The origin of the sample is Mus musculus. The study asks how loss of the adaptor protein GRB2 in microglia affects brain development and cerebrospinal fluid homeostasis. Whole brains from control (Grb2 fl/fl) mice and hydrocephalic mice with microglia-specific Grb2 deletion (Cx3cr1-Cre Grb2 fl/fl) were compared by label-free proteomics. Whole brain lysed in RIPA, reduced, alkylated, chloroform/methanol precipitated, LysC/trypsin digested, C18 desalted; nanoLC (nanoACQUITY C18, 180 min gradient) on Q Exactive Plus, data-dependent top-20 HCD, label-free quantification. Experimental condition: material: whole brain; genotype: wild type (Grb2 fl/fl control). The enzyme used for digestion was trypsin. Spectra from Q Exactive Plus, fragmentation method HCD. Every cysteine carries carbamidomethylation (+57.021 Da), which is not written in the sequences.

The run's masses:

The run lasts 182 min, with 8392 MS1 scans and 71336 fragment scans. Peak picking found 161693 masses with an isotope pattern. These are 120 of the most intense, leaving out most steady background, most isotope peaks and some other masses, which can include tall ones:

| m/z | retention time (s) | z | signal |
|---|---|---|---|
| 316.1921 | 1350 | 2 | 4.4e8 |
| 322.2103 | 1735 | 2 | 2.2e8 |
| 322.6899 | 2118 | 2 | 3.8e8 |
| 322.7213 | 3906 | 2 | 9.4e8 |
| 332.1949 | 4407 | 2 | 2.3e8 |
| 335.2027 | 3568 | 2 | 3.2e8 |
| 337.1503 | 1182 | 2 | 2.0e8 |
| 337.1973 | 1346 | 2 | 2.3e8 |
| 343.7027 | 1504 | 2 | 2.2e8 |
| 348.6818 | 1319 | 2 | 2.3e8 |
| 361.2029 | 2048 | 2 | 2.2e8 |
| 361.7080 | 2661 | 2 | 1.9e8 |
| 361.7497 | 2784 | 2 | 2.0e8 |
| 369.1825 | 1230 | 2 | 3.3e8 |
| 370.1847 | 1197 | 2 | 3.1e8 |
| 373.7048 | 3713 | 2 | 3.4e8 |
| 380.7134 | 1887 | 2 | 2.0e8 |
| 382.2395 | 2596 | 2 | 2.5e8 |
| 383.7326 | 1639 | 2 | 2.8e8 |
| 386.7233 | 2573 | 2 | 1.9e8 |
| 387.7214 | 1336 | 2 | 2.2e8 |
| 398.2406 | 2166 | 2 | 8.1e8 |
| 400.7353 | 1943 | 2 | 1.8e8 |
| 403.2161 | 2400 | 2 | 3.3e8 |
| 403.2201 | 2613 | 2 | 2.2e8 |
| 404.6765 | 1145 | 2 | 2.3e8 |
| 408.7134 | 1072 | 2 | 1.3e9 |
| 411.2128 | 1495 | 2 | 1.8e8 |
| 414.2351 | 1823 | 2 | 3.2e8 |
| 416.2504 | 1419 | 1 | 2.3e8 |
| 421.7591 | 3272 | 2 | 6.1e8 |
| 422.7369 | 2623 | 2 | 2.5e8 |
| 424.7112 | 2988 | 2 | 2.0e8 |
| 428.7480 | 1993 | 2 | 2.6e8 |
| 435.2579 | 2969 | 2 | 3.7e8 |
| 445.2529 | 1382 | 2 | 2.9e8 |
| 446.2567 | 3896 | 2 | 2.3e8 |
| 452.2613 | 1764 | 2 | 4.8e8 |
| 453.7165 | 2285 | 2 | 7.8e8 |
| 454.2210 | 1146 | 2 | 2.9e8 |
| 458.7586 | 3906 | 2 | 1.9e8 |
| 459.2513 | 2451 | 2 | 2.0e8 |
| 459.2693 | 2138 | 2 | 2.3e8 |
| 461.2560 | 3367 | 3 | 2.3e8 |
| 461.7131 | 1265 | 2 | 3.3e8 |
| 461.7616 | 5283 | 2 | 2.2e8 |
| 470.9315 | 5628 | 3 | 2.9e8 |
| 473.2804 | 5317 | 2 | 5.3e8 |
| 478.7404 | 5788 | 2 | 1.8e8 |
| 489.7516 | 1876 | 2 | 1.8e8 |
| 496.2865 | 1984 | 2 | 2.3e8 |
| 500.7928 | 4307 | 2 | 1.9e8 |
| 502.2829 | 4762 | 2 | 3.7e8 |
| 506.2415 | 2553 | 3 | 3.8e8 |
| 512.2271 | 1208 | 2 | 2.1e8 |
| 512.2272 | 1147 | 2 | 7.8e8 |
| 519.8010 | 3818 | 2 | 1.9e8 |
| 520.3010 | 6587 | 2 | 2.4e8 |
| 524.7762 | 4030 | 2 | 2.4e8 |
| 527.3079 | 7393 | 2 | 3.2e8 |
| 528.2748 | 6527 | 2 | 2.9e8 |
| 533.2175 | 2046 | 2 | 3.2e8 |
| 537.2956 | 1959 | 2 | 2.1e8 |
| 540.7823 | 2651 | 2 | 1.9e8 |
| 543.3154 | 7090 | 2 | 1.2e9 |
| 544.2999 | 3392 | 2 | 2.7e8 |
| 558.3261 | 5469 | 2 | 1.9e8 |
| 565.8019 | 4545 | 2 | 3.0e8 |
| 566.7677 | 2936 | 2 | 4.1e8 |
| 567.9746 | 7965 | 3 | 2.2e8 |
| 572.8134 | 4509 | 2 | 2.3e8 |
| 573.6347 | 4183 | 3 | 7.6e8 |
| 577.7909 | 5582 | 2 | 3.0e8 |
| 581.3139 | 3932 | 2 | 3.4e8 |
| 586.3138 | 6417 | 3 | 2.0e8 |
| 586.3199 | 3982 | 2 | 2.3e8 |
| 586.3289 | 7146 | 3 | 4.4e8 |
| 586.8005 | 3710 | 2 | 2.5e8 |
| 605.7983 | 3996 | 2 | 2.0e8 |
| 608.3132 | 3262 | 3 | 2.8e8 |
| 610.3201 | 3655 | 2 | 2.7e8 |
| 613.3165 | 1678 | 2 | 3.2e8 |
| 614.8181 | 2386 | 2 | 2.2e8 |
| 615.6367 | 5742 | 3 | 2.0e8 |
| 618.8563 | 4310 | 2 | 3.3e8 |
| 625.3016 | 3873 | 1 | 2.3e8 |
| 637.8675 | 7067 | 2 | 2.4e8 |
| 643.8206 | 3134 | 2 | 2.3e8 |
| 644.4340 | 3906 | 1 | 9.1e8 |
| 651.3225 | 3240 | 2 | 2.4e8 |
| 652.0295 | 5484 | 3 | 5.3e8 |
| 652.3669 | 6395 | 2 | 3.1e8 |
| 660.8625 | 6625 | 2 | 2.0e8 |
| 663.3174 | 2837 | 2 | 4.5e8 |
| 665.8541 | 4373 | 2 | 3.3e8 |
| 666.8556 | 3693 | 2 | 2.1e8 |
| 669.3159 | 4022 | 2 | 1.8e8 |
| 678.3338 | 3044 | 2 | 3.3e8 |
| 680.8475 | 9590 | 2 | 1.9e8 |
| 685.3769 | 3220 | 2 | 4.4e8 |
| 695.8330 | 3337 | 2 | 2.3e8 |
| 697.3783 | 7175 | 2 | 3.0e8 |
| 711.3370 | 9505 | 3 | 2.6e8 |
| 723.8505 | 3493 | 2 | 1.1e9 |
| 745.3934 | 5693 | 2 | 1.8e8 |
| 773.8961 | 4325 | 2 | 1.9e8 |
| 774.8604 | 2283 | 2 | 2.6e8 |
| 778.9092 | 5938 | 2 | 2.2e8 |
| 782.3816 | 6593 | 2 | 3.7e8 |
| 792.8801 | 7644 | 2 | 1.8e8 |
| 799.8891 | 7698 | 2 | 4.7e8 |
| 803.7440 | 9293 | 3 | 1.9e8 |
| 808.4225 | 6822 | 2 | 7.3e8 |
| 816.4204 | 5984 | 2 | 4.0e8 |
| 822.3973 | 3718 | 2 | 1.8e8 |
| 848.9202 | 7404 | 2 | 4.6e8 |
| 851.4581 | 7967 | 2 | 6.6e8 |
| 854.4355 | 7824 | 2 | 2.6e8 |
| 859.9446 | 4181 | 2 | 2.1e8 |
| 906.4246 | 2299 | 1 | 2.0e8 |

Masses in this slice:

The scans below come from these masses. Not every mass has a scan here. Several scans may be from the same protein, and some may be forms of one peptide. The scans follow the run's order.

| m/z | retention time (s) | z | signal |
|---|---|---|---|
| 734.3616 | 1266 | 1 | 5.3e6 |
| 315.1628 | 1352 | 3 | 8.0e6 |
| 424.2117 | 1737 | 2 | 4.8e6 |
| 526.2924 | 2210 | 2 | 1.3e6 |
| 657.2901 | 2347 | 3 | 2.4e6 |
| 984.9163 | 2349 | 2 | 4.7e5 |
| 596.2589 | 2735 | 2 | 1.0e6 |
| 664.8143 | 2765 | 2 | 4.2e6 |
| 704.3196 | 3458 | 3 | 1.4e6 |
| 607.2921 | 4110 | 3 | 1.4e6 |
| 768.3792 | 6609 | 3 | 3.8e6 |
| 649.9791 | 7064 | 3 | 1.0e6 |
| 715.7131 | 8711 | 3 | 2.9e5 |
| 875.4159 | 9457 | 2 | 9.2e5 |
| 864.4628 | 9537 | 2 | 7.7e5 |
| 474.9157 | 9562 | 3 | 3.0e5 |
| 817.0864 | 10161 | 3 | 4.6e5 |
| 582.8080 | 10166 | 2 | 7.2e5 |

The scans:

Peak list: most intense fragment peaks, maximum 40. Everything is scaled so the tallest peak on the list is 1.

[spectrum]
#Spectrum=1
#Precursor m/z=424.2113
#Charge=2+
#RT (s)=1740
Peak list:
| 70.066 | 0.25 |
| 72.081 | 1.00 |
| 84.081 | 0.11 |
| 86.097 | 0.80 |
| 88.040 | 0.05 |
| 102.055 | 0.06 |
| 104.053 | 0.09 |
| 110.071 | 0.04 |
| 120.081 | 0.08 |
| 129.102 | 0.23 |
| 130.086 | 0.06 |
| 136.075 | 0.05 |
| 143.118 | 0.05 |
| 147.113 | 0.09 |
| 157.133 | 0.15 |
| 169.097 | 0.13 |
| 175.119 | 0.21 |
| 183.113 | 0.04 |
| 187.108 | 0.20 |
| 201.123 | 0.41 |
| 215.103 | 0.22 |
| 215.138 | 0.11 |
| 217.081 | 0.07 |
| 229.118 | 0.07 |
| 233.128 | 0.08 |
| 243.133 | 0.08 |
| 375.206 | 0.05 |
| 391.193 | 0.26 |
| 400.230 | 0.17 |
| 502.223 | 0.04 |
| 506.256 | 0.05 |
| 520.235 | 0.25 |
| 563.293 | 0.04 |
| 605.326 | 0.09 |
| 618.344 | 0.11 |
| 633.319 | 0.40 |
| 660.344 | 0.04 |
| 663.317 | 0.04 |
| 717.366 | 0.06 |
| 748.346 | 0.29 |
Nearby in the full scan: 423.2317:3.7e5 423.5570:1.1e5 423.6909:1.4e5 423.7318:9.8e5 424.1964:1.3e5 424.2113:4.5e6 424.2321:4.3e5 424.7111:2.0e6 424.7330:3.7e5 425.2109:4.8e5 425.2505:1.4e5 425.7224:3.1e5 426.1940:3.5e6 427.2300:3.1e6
Best hit: VDLESER
Reliability: high
Could also be: n/a
Peak identities: imm. V at 72.08 | imm. L/I at 86.10 | int. DL-CO at 201.12 | y5 at 633.32 | y6 at 748.35 | y3 at 391.19 | y4 at 520.24 | b2 at 215.10 | y1 at 175.12 | a2 at 187.11 | int. LE-CO at 215.14 | int. LE at 243.13 | int. ES at 217.08 | int. DL at 229.12 | imm. E at 102.06 | imm. D at 88.04 | y4-H2O at 502.22

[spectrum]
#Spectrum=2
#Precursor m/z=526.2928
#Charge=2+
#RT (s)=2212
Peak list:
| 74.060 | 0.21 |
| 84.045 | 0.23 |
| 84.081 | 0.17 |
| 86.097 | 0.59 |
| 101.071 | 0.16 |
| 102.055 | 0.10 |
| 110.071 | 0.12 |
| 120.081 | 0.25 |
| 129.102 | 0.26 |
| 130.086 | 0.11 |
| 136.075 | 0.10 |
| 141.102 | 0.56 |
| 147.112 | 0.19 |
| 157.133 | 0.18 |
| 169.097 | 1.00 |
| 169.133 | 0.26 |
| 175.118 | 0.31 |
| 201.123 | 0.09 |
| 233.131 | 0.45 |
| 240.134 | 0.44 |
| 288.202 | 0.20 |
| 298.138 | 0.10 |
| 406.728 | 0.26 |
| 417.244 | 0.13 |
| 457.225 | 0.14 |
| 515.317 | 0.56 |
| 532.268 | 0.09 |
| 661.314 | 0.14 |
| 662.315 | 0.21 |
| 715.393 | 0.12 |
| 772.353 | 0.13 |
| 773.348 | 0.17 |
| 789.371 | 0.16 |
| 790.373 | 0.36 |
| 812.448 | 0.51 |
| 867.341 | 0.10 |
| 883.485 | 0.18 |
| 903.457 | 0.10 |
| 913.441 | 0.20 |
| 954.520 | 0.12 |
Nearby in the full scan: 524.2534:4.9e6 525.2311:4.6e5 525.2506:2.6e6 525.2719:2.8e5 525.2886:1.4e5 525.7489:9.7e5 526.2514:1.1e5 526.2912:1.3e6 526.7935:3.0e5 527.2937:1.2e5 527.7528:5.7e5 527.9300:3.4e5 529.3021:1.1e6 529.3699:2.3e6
Best hit: PAAPAEPGTLK
Reliability: high
Could also be: n/a
Peak identities: b2 at 169.10 | imm. L/I at 86.10 | y5 at 515.32 | a2 at 141.10 | y8 at 812.45 | b3 at 240.13 | y1-H2O at 129.10 | y8++ at 406.73 | imm. E-H2O at 84.05 | imm. T at 74.06 | y1 at 147.11 | y9 at 883.49 | imm. K-NH3 at 84.08 | y10 at 954.52 | y7 at 715.39 | y1-NH3 at 130.09 | int. PAE at 298.14 | imm. E at 102.06

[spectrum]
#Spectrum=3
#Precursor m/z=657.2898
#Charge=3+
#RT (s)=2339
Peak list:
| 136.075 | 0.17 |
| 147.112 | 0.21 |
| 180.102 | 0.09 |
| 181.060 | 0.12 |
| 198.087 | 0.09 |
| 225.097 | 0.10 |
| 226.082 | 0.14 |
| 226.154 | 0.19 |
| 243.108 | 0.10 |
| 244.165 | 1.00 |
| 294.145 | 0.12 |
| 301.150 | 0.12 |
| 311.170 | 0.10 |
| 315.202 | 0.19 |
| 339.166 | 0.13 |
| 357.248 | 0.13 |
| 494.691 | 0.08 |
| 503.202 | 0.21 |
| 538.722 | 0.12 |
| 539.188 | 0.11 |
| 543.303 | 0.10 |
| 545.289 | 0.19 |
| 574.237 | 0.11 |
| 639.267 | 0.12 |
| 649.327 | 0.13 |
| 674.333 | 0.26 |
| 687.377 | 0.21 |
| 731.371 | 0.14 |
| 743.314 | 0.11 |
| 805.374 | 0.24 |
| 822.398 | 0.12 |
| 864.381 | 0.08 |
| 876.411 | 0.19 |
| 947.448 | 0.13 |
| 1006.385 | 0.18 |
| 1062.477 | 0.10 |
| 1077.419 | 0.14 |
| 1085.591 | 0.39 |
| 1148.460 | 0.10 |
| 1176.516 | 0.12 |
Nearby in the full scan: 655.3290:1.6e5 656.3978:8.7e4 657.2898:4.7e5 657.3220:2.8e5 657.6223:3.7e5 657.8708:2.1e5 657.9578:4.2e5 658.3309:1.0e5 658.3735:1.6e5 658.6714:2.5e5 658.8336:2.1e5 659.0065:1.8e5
Best hit: QNLEGDHNDAAMETEAPK
Reliability: high
Could also be: n/a
Peak identities: y2 at 244.17 | y6 at 674.33 | y7 at 805.37 | b9-H2O++ at 503.20 | y1 at 147.11 | y2-H2O at 226.15 | y3 at 315.20 | y8 at 876.41 | y5 at 545.29 | b9-NH3 at 1006.39 | b10-NH3 at 1077.42 | b2-NH3 at 226.08 | b3-NH3 at 339.17 | y9 at 947.45 | b6-H2O at 639.27 | b10-H2O++ at 538.72 | y11 at 1176.52 | b11-H2O++ at 574.24 | y14++ at 743.31 | y10 at 1062.48 | b2-H2O at 225.10 | b2 at 243.11 | b11-NH3 at 1148.46 | y16++ at 864.38

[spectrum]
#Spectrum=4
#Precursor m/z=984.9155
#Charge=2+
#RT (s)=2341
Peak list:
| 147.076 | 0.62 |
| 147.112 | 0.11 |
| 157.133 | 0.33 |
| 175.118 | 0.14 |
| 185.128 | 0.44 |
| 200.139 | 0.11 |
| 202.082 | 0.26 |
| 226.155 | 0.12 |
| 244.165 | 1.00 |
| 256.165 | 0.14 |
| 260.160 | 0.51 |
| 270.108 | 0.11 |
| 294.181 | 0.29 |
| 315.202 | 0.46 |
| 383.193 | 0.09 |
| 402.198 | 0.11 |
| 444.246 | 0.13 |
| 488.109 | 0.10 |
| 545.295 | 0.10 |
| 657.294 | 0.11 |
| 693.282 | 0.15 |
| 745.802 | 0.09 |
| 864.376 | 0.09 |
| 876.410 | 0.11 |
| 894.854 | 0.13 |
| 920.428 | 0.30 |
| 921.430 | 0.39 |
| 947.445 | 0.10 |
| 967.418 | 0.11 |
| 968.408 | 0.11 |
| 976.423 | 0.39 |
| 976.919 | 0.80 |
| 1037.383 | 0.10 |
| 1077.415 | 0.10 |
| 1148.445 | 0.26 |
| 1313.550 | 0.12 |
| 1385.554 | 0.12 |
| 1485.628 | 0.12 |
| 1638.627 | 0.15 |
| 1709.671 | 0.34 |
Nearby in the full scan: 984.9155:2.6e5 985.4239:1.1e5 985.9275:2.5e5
Compared with scan 3, this peptide measures about 1.03 Da lighter. Shared peaks include that scan's y1, y2, y3 and y5.
Best hit: (-17.03)-QNLEGDHNDAAM(+15.99)ETEAPK
Reliability: fairly high
Could also be: n/a
Peak identities: y2 at 244.17 | y3 at 315.20 | b11 at 1148.45 | y4 at 444.25 | y2-H2O at 226.16 | y1 at 147.11 | b10 at 1077.42 | y5 at 545.30

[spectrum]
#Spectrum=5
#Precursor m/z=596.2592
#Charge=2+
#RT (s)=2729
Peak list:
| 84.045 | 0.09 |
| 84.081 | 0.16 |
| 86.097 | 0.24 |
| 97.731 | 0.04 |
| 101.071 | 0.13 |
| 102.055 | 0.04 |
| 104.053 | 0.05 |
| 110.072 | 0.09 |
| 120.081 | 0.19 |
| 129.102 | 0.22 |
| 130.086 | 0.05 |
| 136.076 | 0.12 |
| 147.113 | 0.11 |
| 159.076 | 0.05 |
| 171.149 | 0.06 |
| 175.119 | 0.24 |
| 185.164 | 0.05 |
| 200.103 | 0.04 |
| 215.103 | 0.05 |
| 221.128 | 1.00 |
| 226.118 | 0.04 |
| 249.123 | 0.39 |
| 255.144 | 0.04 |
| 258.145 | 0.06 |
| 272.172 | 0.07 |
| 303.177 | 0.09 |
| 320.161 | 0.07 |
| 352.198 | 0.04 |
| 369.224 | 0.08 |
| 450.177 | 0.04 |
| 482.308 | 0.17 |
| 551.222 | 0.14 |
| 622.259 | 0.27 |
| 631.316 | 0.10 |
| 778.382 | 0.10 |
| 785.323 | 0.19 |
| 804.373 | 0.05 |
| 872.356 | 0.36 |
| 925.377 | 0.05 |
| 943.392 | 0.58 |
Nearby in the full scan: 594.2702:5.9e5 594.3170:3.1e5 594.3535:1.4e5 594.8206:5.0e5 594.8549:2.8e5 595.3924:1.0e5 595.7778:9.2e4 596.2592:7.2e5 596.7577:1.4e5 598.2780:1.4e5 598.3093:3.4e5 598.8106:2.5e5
Best hit: TFASYATCDR
Reliability: high
Could also be: n/a
Peak identities: a2 at 221.13 | y8 at 943.39 | b2 at 249.12 | y7 at 872.36 | y5 at 622.26 | y1 at 175.12 | y6 at 785.32 | imm. F at 120.08 | y4 at 551.22 | imm. Y at 136.08 | b3 at 320.16 | int. AS at 159.08 | y8-H2O at 925.38 | y3 at 450.18

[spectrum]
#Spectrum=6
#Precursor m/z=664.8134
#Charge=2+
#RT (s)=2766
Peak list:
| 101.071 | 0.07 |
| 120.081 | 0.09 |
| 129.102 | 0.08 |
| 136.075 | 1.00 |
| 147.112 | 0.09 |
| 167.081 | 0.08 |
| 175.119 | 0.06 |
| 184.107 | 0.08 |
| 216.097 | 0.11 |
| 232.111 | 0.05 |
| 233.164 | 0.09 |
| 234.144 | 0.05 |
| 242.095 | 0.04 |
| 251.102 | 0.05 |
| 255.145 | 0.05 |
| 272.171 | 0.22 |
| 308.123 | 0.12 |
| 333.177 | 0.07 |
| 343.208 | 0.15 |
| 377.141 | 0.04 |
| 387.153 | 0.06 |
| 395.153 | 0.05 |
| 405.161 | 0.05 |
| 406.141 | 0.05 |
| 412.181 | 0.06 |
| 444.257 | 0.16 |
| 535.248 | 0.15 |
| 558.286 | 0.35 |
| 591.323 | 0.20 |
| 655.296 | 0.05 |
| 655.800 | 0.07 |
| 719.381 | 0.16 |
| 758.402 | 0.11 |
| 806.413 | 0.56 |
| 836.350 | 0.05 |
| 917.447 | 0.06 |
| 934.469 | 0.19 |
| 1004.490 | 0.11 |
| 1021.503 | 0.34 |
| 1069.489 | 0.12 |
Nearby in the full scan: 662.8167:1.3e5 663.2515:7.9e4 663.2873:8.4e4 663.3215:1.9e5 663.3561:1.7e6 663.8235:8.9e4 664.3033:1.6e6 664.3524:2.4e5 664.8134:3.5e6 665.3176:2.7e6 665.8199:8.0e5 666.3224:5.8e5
Best hit: SGYSQSQFTAPR
Reliability: high
Could also be: n/a
Peak identities: imm. Y at 136.08 | y7 at 806.41 | y9 at 1021.50 | y2 at 272.17 | y5 at 591.32 | y8 at 934.47 | y4 at 444.26 | y6 at 719.38 | y3 at 343.21 | b3 at 308.12 | int. SQ at 216.10 | imm. F at 120.08 | imm. Q at 101.07 | y1 at 175.12 | y8-NH3 at 917.45 | b4 at 395.15 | y2-NH3 at 255.15 | int. YS at 251.10 | b4-H2O at 377.14

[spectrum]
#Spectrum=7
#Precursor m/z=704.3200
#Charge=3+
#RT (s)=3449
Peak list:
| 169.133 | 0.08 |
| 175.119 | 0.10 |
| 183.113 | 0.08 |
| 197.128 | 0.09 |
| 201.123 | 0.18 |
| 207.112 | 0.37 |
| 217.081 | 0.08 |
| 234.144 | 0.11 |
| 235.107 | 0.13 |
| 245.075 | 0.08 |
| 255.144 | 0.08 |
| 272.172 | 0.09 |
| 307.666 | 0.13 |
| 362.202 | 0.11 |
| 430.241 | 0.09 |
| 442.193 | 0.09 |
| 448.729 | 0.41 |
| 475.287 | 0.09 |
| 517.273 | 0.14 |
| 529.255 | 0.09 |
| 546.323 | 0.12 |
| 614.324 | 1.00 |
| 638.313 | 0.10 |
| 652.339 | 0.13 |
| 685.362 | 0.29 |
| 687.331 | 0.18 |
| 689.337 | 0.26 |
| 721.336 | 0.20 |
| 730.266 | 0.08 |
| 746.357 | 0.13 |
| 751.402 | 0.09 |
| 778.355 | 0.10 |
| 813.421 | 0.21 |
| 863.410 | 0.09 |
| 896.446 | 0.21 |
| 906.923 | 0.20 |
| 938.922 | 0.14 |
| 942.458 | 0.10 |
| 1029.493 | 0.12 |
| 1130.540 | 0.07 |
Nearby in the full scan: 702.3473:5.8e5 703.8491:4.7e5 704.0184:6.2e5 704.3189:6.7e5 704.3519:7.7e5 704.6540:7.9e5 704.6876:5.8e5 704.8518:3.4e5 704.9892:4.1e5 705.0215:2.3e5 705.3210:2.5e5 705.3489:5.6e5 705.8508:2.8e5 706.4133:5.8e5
Best hit: AYSSFNPVM(+15.99)SDPNRPPCR
Reliability: fairly high
Could also be: n/a
Peak identities: y7++ at 448.73 | a2 at 207.11 | y5 at 685.36 | y12-CH4SO++ at 689.34 | y7 at 896.45 | y16-CH4SO++ at 906.92 | y12++ at 721.34 | y16++ at 938.92 | b2 at 235.11 | y13-CH4SO++ at 746.36 | y13++ at 778.36 | y1 at 175.12 | y4 at 529.26
Probably mixed in: GPASEPVLTQTSEQAPSSAPR (3+), giving y2 at 272.17 | y4 at 430.24 | b5 at 442.19 | y5 at 517.27 | y6 at 614.32 | b7 at 638.31 | b8 at 751.40 | y8 at 813.42 | y9 at 942.46 | y10 at 1029.49 | y11 at 1130.54

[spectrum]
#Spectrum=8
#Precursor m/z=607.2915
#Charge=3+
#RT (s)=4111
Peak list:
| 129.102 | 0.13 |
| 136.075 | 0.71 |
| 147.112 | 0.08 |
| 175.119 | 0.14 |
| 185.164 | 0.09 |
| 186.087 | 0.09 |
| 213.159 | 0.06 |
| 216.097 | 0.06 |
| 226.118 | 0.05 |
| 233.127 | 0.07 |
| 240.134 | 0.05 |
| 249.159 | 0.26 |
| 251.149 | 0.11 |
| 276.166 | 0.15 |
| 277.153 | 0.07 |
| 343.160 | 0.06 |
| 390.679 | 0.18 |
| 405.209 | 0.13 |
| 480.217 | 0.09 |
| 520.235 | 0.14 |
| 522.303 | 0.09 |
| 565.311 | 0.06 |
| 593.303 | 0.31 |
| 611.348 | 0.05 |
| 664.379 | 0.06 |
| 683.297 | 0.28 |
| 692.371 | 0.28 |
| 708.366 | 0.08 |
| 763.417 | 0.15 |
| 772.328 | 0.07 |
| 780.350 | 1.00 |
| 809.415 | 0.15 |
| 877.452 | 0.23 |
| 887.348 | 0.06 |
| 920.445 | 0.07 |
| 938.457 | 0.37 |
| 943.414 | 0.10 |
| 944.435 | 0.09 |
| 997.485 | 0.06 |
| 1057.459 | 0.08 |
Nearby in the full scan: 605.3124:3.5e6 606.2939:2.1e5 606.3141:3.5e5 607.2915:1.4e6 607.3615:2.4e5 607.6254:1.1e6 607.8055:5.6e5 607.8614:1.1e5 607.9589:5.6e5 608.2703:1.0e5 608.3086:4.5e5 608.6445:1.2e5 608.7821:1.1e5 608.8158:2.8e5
Best hit: LHGGDLVANYPYDETR
Reliability: high
Could also be: n/a
Peak identities: y6 at 780.35 | imm. Y at 136.08 | b6 at 593.30 | b7 at 692.37 | y5 at 683.30 | b9 at 877.45 | y6++ at 390.68 | y2 at 276.17 | y1 at 175.12 | y4 at 520.24 | y3 at 405.21 | b2 at 251.15 | y7 at 943.41 | b5 at 480.22 | int. LV-CO at 185.16 | int. AN at 186.09 | y8 at 1057.46 | int. GGDL at 343.16 | int. LV at 213.16 | a6 at 565.31 | a7 at 664.38

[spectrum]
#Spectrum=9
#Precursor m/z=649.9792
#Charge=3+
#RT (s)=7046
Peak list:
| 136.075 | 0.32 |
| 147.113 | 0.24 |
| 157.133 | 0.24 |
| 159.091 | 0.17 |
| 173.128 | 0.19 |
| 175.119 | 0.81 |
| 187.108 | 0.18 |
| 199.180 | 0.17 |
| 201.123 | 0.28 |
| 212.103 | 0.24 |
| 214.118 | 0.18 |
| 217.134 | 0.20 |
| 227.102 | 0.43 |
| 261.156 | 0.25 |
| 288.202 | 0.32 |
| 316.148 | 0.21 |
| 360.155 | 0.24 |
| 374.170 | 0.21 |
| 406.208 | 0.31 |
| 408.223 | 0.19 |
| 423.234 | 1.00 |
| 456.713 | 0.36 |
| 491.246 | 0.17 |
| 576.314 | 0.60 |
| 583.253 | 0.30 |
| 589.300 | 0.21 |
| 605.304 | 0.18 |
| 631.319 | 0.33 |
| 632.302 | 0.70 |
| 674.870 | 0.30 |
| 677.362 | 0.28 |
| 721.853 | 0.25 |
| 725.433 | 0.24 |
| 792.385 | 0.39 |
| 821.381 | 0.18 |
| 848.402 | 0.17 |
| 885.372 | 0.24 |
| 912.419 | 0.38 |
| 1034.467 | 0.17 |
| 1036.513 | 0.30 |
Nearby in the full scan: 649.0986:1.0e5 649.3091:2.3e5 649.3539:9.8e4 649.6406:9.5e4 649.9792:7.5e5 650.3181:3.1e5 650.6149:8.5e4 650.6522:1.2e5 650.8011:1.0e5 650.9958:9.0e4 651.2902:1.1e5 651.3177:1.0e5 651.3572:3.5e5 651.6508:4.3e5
Best hit: PNFSHLTDPFDTPAFNK
Reliability: high
Could also be: n/a
Peak identities: y5 at 576.31 | y7 at 792.39 | b8 at 912.42 | b8++ at 456.71 | y9 at 1036.51 | y6 at 677.36 | y2 at 261.16 | b2 at 212.10 | int. DPF at 360.16 | y1 at 147.11 | y3 at 408.22

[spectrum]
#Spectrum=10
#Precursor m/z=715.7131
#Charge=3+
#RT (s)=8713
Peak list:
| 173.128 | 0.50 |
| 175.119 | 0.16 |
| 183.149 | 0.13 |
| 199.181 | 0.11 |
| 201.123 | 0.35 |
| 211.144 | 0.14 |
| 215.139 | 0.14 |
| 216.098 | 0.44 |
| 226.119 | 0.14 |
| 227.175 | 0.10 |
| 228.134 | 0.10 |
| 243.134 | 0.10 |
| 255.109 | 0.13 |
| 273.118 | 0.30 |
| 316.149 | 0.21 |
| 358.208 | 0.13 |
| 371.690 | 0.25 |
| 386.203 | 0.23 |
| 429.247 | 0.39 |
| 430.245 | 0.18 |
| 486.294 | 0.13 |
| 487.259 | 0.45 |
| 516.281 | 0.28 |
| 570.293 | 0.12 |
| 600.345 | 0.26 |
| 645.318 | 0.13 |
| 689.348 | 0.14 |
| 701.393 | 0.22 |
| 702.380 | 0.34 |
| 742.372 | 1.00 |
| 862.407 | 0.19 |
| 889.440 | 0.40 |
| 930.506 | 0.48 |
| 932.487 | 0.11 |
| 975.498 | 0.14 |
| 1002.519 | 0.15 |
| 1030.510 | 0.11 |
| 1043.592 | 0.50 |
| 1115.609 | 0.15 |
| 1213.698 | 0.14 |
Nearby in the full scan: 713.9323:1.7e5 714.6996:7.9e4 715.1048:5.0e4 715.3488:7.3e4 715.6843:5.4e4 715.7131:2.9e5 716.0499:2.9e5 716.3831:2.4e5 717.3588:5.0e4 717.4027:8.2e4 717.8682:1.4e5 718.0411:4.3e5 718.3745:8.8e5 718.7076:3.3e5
Best hit: SLDPLYNQVLLFPESPQGK
Reliability: high
Could also be: n/a
Peak identities: y7 at 742.37 | a2 at 173.13 | y8 at 889.44 | y4 at 429.25 | b2 at 201.12 | y5 at 516.28 | y7++ at 371.69 | b3 at 316.15 | y9 at 1002.52 | y10 at 1115.61 | b6 at 689.35 | int. PL at 211.14 | int. PQ at 226.12 | int. PL-CO at 183.15 | y6 at 645.32 | int. LL-CO at 199.18 | b9 at 1030.51 | int. QV at 228.13 | int. LL at 227.18

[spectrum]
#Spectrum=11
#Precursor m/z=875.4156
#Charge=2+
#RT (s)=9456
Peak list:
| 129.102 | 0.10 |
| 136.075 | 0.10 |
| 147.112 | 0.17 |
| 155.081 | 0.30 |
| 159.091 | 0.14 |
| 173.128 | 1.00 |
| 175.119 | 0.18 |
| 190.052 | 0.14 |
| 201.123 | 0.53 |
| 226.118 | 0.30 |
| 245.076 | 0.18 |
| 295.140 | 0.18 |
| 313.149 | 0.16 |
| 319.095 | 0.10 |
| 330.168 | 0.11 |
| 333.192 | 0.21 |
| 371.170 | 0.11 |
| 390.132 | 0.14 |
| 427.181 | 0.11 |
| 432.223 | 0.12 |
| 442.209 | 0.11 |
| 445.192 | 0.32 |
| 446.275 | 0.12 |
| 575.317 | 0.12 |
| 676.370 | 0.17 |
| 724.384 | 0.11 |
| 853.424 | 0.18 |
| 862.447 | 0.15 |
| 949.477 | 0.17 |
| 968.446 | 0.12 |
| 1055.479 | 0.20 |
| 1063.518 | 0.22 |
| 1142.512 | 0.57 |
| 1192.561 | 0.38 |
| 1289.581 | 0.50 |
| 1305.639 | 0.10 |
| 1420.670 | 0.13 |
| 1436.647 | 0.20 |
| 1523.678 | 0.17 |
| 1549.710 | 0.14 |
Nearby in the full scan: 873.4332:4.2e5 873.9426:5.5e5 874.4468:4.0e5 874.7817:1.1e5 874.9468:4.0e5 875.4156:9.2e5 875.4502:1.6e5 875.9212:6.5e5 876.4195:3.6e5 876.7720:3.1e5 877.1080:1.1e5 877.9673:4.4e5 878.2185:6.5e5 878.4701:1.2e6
Best hit: SIEDIENSWTELWK
Reliability: high
Could also be: n/a
Peak identities: a2 at 173.13 | b2 at 201.12 | y9 at 1192.56 | b4 at 445.19 | y8 at 1063.52 | y2 at 333.19 | int. ED at 245.08 | y1 at 147.11 | y5 at 676.37 | y7 at 949.48 | y6 at 862.45 | imm. W at 159.09 | y12 at 1549.71 | y11 at 1420.67 | y3 at 446.28 | y4 at 575.32 | b4-H2O at 427.18 | b3 at 330.17 | y1-H2O at 129.10 | y10 at 1305.64

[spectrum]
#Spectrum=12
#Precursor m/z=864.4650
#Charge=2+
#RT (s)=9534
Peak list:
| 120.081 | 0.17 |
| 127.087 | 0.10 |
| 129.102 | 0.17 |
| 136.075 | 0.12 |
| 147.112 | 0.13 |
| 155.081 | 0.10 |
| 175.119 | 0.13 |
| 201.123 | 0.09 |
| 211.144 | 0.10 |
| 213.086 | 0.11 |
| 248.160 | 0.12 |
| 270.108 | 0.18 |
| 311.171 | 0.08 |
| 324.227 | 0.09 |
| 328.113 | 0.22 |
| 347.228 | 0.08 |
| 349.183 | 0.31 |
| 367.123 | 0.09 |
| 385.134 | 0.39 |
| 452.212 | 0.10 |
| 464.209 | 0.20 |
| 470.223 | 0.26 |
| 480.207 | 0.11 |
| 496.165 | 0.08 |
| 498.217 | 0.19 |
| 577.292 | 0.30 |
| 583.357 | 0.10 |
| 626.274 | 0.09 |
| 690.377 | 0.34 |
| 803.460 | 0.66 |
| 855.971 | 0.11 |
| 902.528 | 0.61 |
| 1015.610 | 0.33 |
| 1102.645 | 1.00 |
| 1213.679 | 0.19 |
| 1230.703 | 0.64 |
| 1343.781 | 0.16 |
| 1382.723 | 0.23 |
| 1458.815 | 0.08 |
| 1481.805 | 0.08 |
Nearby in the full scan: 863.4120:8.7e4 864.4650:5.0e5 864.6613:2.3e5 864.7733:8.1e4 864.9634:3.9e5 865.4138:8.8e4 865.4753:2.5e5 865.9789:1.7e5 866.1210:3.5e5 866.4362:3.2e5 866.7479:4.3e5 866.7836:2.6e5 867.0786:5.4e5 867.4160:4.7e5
Best hit: GPDDLQSLVLLLDSSR
Reliability: high
Could also be: n/a
Peak identities: y10 at 1102.65 | y7 at 803.46 | y11 at 1230.70 | y8 at 902.53 | b4 at 385.13 | y6 at 690.38 | y9 at 1015.61 | y3 at 349.18 | y5 at 577.29 | a5 at 470.22 | int. PDD at 328.11 | y4 at 464.21 | b5 at 498.22 | y11-NH3 at 1213.68 | b3 at 270.11 | y12 at 1343.78 | y1 at 175.12 | b5-H2O at 480.21 | int. PD at 213.09 | a2 at 127.09 | b2 at 155.08 | b6 at 626.27 | b4-H2O at 367.12 | int. SL at 201.12 | y13 at 1458.82

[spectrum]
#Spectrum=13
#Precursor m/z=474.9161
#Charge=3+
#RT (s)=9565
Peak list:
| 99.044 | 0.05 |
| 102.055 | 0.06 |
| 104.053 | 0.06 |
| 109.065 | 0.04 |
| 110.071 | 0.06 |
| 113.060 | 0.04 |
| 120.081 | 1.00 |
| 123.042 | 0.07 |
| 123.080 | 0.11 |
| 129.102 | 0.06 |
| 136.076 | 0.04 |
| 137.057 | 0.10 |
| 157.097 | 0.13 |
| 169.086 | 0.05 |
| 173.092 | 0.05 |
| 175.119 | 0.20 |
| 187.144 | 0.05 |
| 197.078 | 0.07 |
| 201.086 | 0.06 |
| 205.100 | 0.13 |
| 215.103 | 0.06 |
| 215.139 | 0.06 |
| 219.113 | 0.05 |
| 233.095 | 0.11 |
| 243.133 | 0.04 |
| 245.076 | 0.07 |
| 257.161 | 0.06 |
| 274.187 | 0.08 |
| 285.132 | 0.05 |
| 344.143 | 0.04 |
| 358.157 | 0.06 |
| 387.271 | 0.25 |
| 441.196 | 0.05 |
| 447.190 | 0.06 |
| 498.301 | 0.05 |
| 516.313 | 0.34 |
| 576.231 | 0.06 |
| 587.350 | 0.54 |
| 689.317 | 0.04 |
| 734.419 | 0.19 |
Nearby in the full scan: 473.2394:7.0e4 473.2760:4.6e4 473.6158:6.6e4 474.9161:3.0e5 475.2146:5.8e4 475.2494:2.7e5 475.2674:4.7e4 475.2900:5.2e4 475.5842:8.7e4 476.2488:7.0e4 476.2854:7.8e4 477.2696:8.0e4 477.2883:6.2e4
Best hit: TMVDELFAEIVR
Reliability: high
Could also be: n/a
Peak identities: imm. F at 120.08 | y5 at 587.35 | y4 at 516.31 | y3 at 387.27 | y1 at 175.12 | y6 at 734.42 | a2 at 205.10 | b2 at 233.10 | y2 at 274.19 | int. DE at 245.08 | y2-NH3 at 257.16 | b5 at 576.23 | int. AE at 201.09 | imm. E at 102.06 | b4 at 447.19 | int. DEL at 358.16 | int. VD at 215.10 | imm. M at 104.05 | int. EL-CO at 215.14 | int. AE-CO at 173.09 | int. FA at 219.11 | y4-H2O at 498.30 | int. VDE at 344.14 | int. EL at 243.13 | b6 at 689.32

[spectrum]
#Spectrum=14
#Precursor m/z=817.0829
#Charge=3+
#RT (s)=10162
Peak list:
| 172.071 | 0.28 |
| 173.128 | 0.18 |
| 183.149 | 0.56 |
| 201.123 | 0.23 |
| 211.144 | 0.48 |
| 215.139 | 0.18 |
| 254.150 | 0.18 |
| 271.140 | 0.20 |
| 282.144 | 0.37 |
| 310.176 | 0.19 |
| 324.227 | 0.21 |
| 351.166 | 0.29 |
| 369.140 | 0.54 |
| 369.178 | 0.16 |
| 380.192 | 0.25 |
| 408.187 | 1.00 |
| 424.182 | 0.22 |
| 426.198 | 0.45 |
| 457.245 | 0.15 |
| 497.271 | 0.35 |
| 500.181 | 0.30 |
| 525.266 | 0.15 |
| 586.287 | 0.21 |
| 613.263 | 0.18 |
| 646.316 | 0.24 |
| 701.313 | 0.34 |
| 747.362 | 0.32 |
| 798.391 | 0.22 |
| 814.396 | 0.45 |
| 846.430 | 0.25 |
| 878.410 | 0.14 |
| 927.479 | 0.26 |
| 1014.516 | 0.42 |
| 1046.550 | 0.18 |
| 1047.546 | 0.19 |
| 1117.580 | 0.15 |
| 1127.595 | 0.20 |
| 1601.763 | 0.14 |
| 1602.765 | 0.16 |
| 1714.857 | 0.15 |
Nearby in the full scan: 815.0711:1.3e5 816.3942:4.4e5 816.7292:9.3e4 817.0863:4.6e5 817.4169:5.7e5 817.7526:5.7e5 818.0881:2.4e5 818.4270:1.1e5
Best hit: (-17.03)-QGLSGVPILSEEELSLLDEFYK
Reliability: high
Could also be: n/a
Peak identities: b5-H2O at 408.19 | int. PI-CO at 183.15 | int. PI at 211.14 | b5 at 426.20 | y6 at 814.40 | y8 at 1014.52 | b3 at 282.14 | a6 at 497.27 | y5 at 701.31 | y5++ at 351.17 | y7 at 927.48 | int. LS at 201.12 | int. PIL at 324.23 | y4 at 586.29 | y9 at 1127.60 | b11-NH3 at 1047.55 | y2 at 310.18 | int. LS-CO at 173.13 | a3 at 254.15 | b11-H2O at 1046.55 | b4 at 369.18 | y13 isotope at 1602.77 | y3 at 457.25 | b6 at 525.27 | y14 at 1714.86 | y13 at 1601.76

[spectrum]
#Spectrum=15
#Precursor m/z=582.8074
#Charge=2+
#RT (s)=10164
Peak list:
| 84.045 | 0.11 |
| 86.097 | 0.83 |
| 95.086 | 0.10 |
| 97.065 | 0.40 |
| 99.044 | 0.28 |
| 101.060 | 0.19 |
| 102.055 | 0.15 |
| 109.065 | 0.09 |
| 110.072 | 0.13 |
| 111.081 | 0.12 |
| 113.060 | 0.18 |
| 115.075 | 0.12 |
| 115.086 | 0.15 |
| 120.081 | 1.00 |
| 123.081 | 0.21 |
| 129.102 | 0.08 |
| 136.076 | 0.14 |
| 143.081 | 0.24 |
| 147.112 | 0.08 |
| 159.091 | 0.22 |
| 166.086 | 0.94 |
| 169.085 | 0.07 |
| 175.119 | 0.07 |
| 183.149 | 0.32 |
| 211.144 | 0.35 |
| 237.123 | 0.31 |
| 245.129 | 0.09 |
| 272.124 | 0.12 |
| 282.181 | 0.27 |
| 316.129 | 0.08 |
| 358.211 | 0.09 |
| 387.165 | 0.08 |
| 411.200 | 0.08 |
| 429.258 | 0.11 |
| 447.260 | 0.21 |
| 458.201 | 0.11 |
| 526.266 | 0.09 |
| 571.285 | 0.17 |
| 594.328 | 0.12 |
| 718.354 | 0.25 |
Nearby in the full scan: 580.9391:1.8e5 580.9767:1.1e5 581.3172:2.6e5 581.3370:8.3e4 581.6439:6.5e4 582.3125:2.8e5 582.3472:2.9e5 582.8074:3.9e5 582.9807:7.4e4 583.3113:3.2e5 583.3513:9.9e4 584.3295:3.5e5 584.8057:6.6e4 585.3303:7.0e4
Best hit: AAEWLFPLAF
Reliability: high
Could also be: n/a
Peak identities: imm. F at 120.08 | y1 at 166.09 | imm. L/I at 86.10 | int. PL at 211.14 | int. PL-CO at 183.15 | y2 at 237.12 | int. PLA at 282.18 | b6 at 718.35 | b2 at 143.08 | imm. W at 159.09 | y4 at 447.26 | b5 at 571.29 | imm. E at 102.06 | a2 at 115.09 | b3 at 272.12 | y5 at 594.33 | b4 at 458.20 | imm. E-H2O at 84.05 | int. LFP at 358.21 | int. FP at 245.13 | int. EW at 316.13 | int. AEW at 387.17

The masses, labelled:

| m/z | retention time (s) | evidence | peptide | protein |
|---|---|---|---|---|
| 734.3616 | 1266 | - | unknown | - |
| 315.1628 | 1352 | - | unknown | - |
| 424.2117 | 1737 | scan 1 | VDLESER | Rap2a |
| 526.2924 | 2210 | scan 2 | PAAPAEPGTLK | Hid1 |
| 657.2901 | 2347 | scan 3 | QNLEGDHNDAAMETEAPK | Hspa4l |
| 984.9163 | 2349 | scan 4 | (-17.03)-QNLEGDHNDAAM(+15.99)ETEAPK | Hspa4l |
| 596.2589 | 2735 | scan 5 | TFASYATCDR | Sarm1 |
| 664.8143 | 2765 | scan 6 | SGYSQSQFTAPR | Caprin1 |
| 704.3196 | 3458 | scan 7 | AYSSFNPVM(+15.99)SDPNRPPCR | Cpe |
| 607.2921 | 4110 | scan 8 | LHGGDLVANYPYDETR | Cpe |
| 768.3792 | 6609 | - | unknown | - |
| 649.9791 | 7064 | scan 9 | PNFSHLTDPFDTPAFNK | Nrdc |
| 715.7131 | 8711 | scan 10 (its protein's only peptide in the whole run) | SLDPLYNQVLLFPESPQGK | Rims4 (rests on one peptide) |
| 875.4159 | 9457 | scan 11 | SIEDIENSWTELWK | Nrdc |
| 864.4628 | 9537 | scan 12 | GPDDLQSLVLLLDSSR | Sarm1 |
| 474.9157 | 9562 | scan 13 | TMVDELFAEIVR | Rap2a |
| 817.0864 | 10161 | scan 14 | (-17.03)-QGLSGVPILSEEELSLLDEFYK | Caprin1 |
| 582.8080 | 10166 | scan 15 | AAEWLFPLAF | Sarm1 |

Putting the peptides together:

- Scans 1 and 13: 2 peptides of Ras-related protein Rap-2a (Rap2a, Q80ZJ1). These scans cover residues 118-124 and 151-162 of its 183 residues.
- Scans 5, 12 and 15: 3 peptides of NAD(+) hydrolase SARM1 (Sarm1, Q6PDS3). These scans cover residues 250-259, 323-338 and 475-484 of its 724 residues.
- Scans 6 and 14: 2 peptides of Caprin-1 (Caprin1, Q60865). These scans cover residues 168-189 and 647-658 of its 707 residues.
- Scans 7 and 8: 2 peptides of Carboxypeptidase E (Cpe, Q00493). These scans cover residues 247-262 and 284-301 of its 476 residues.
- Scans 9 and 11: 2 peptides of Nardilysin (Nrdc, Q8BHG1). These scans cover residues 422-438 and 643-656 of its 1161 residues.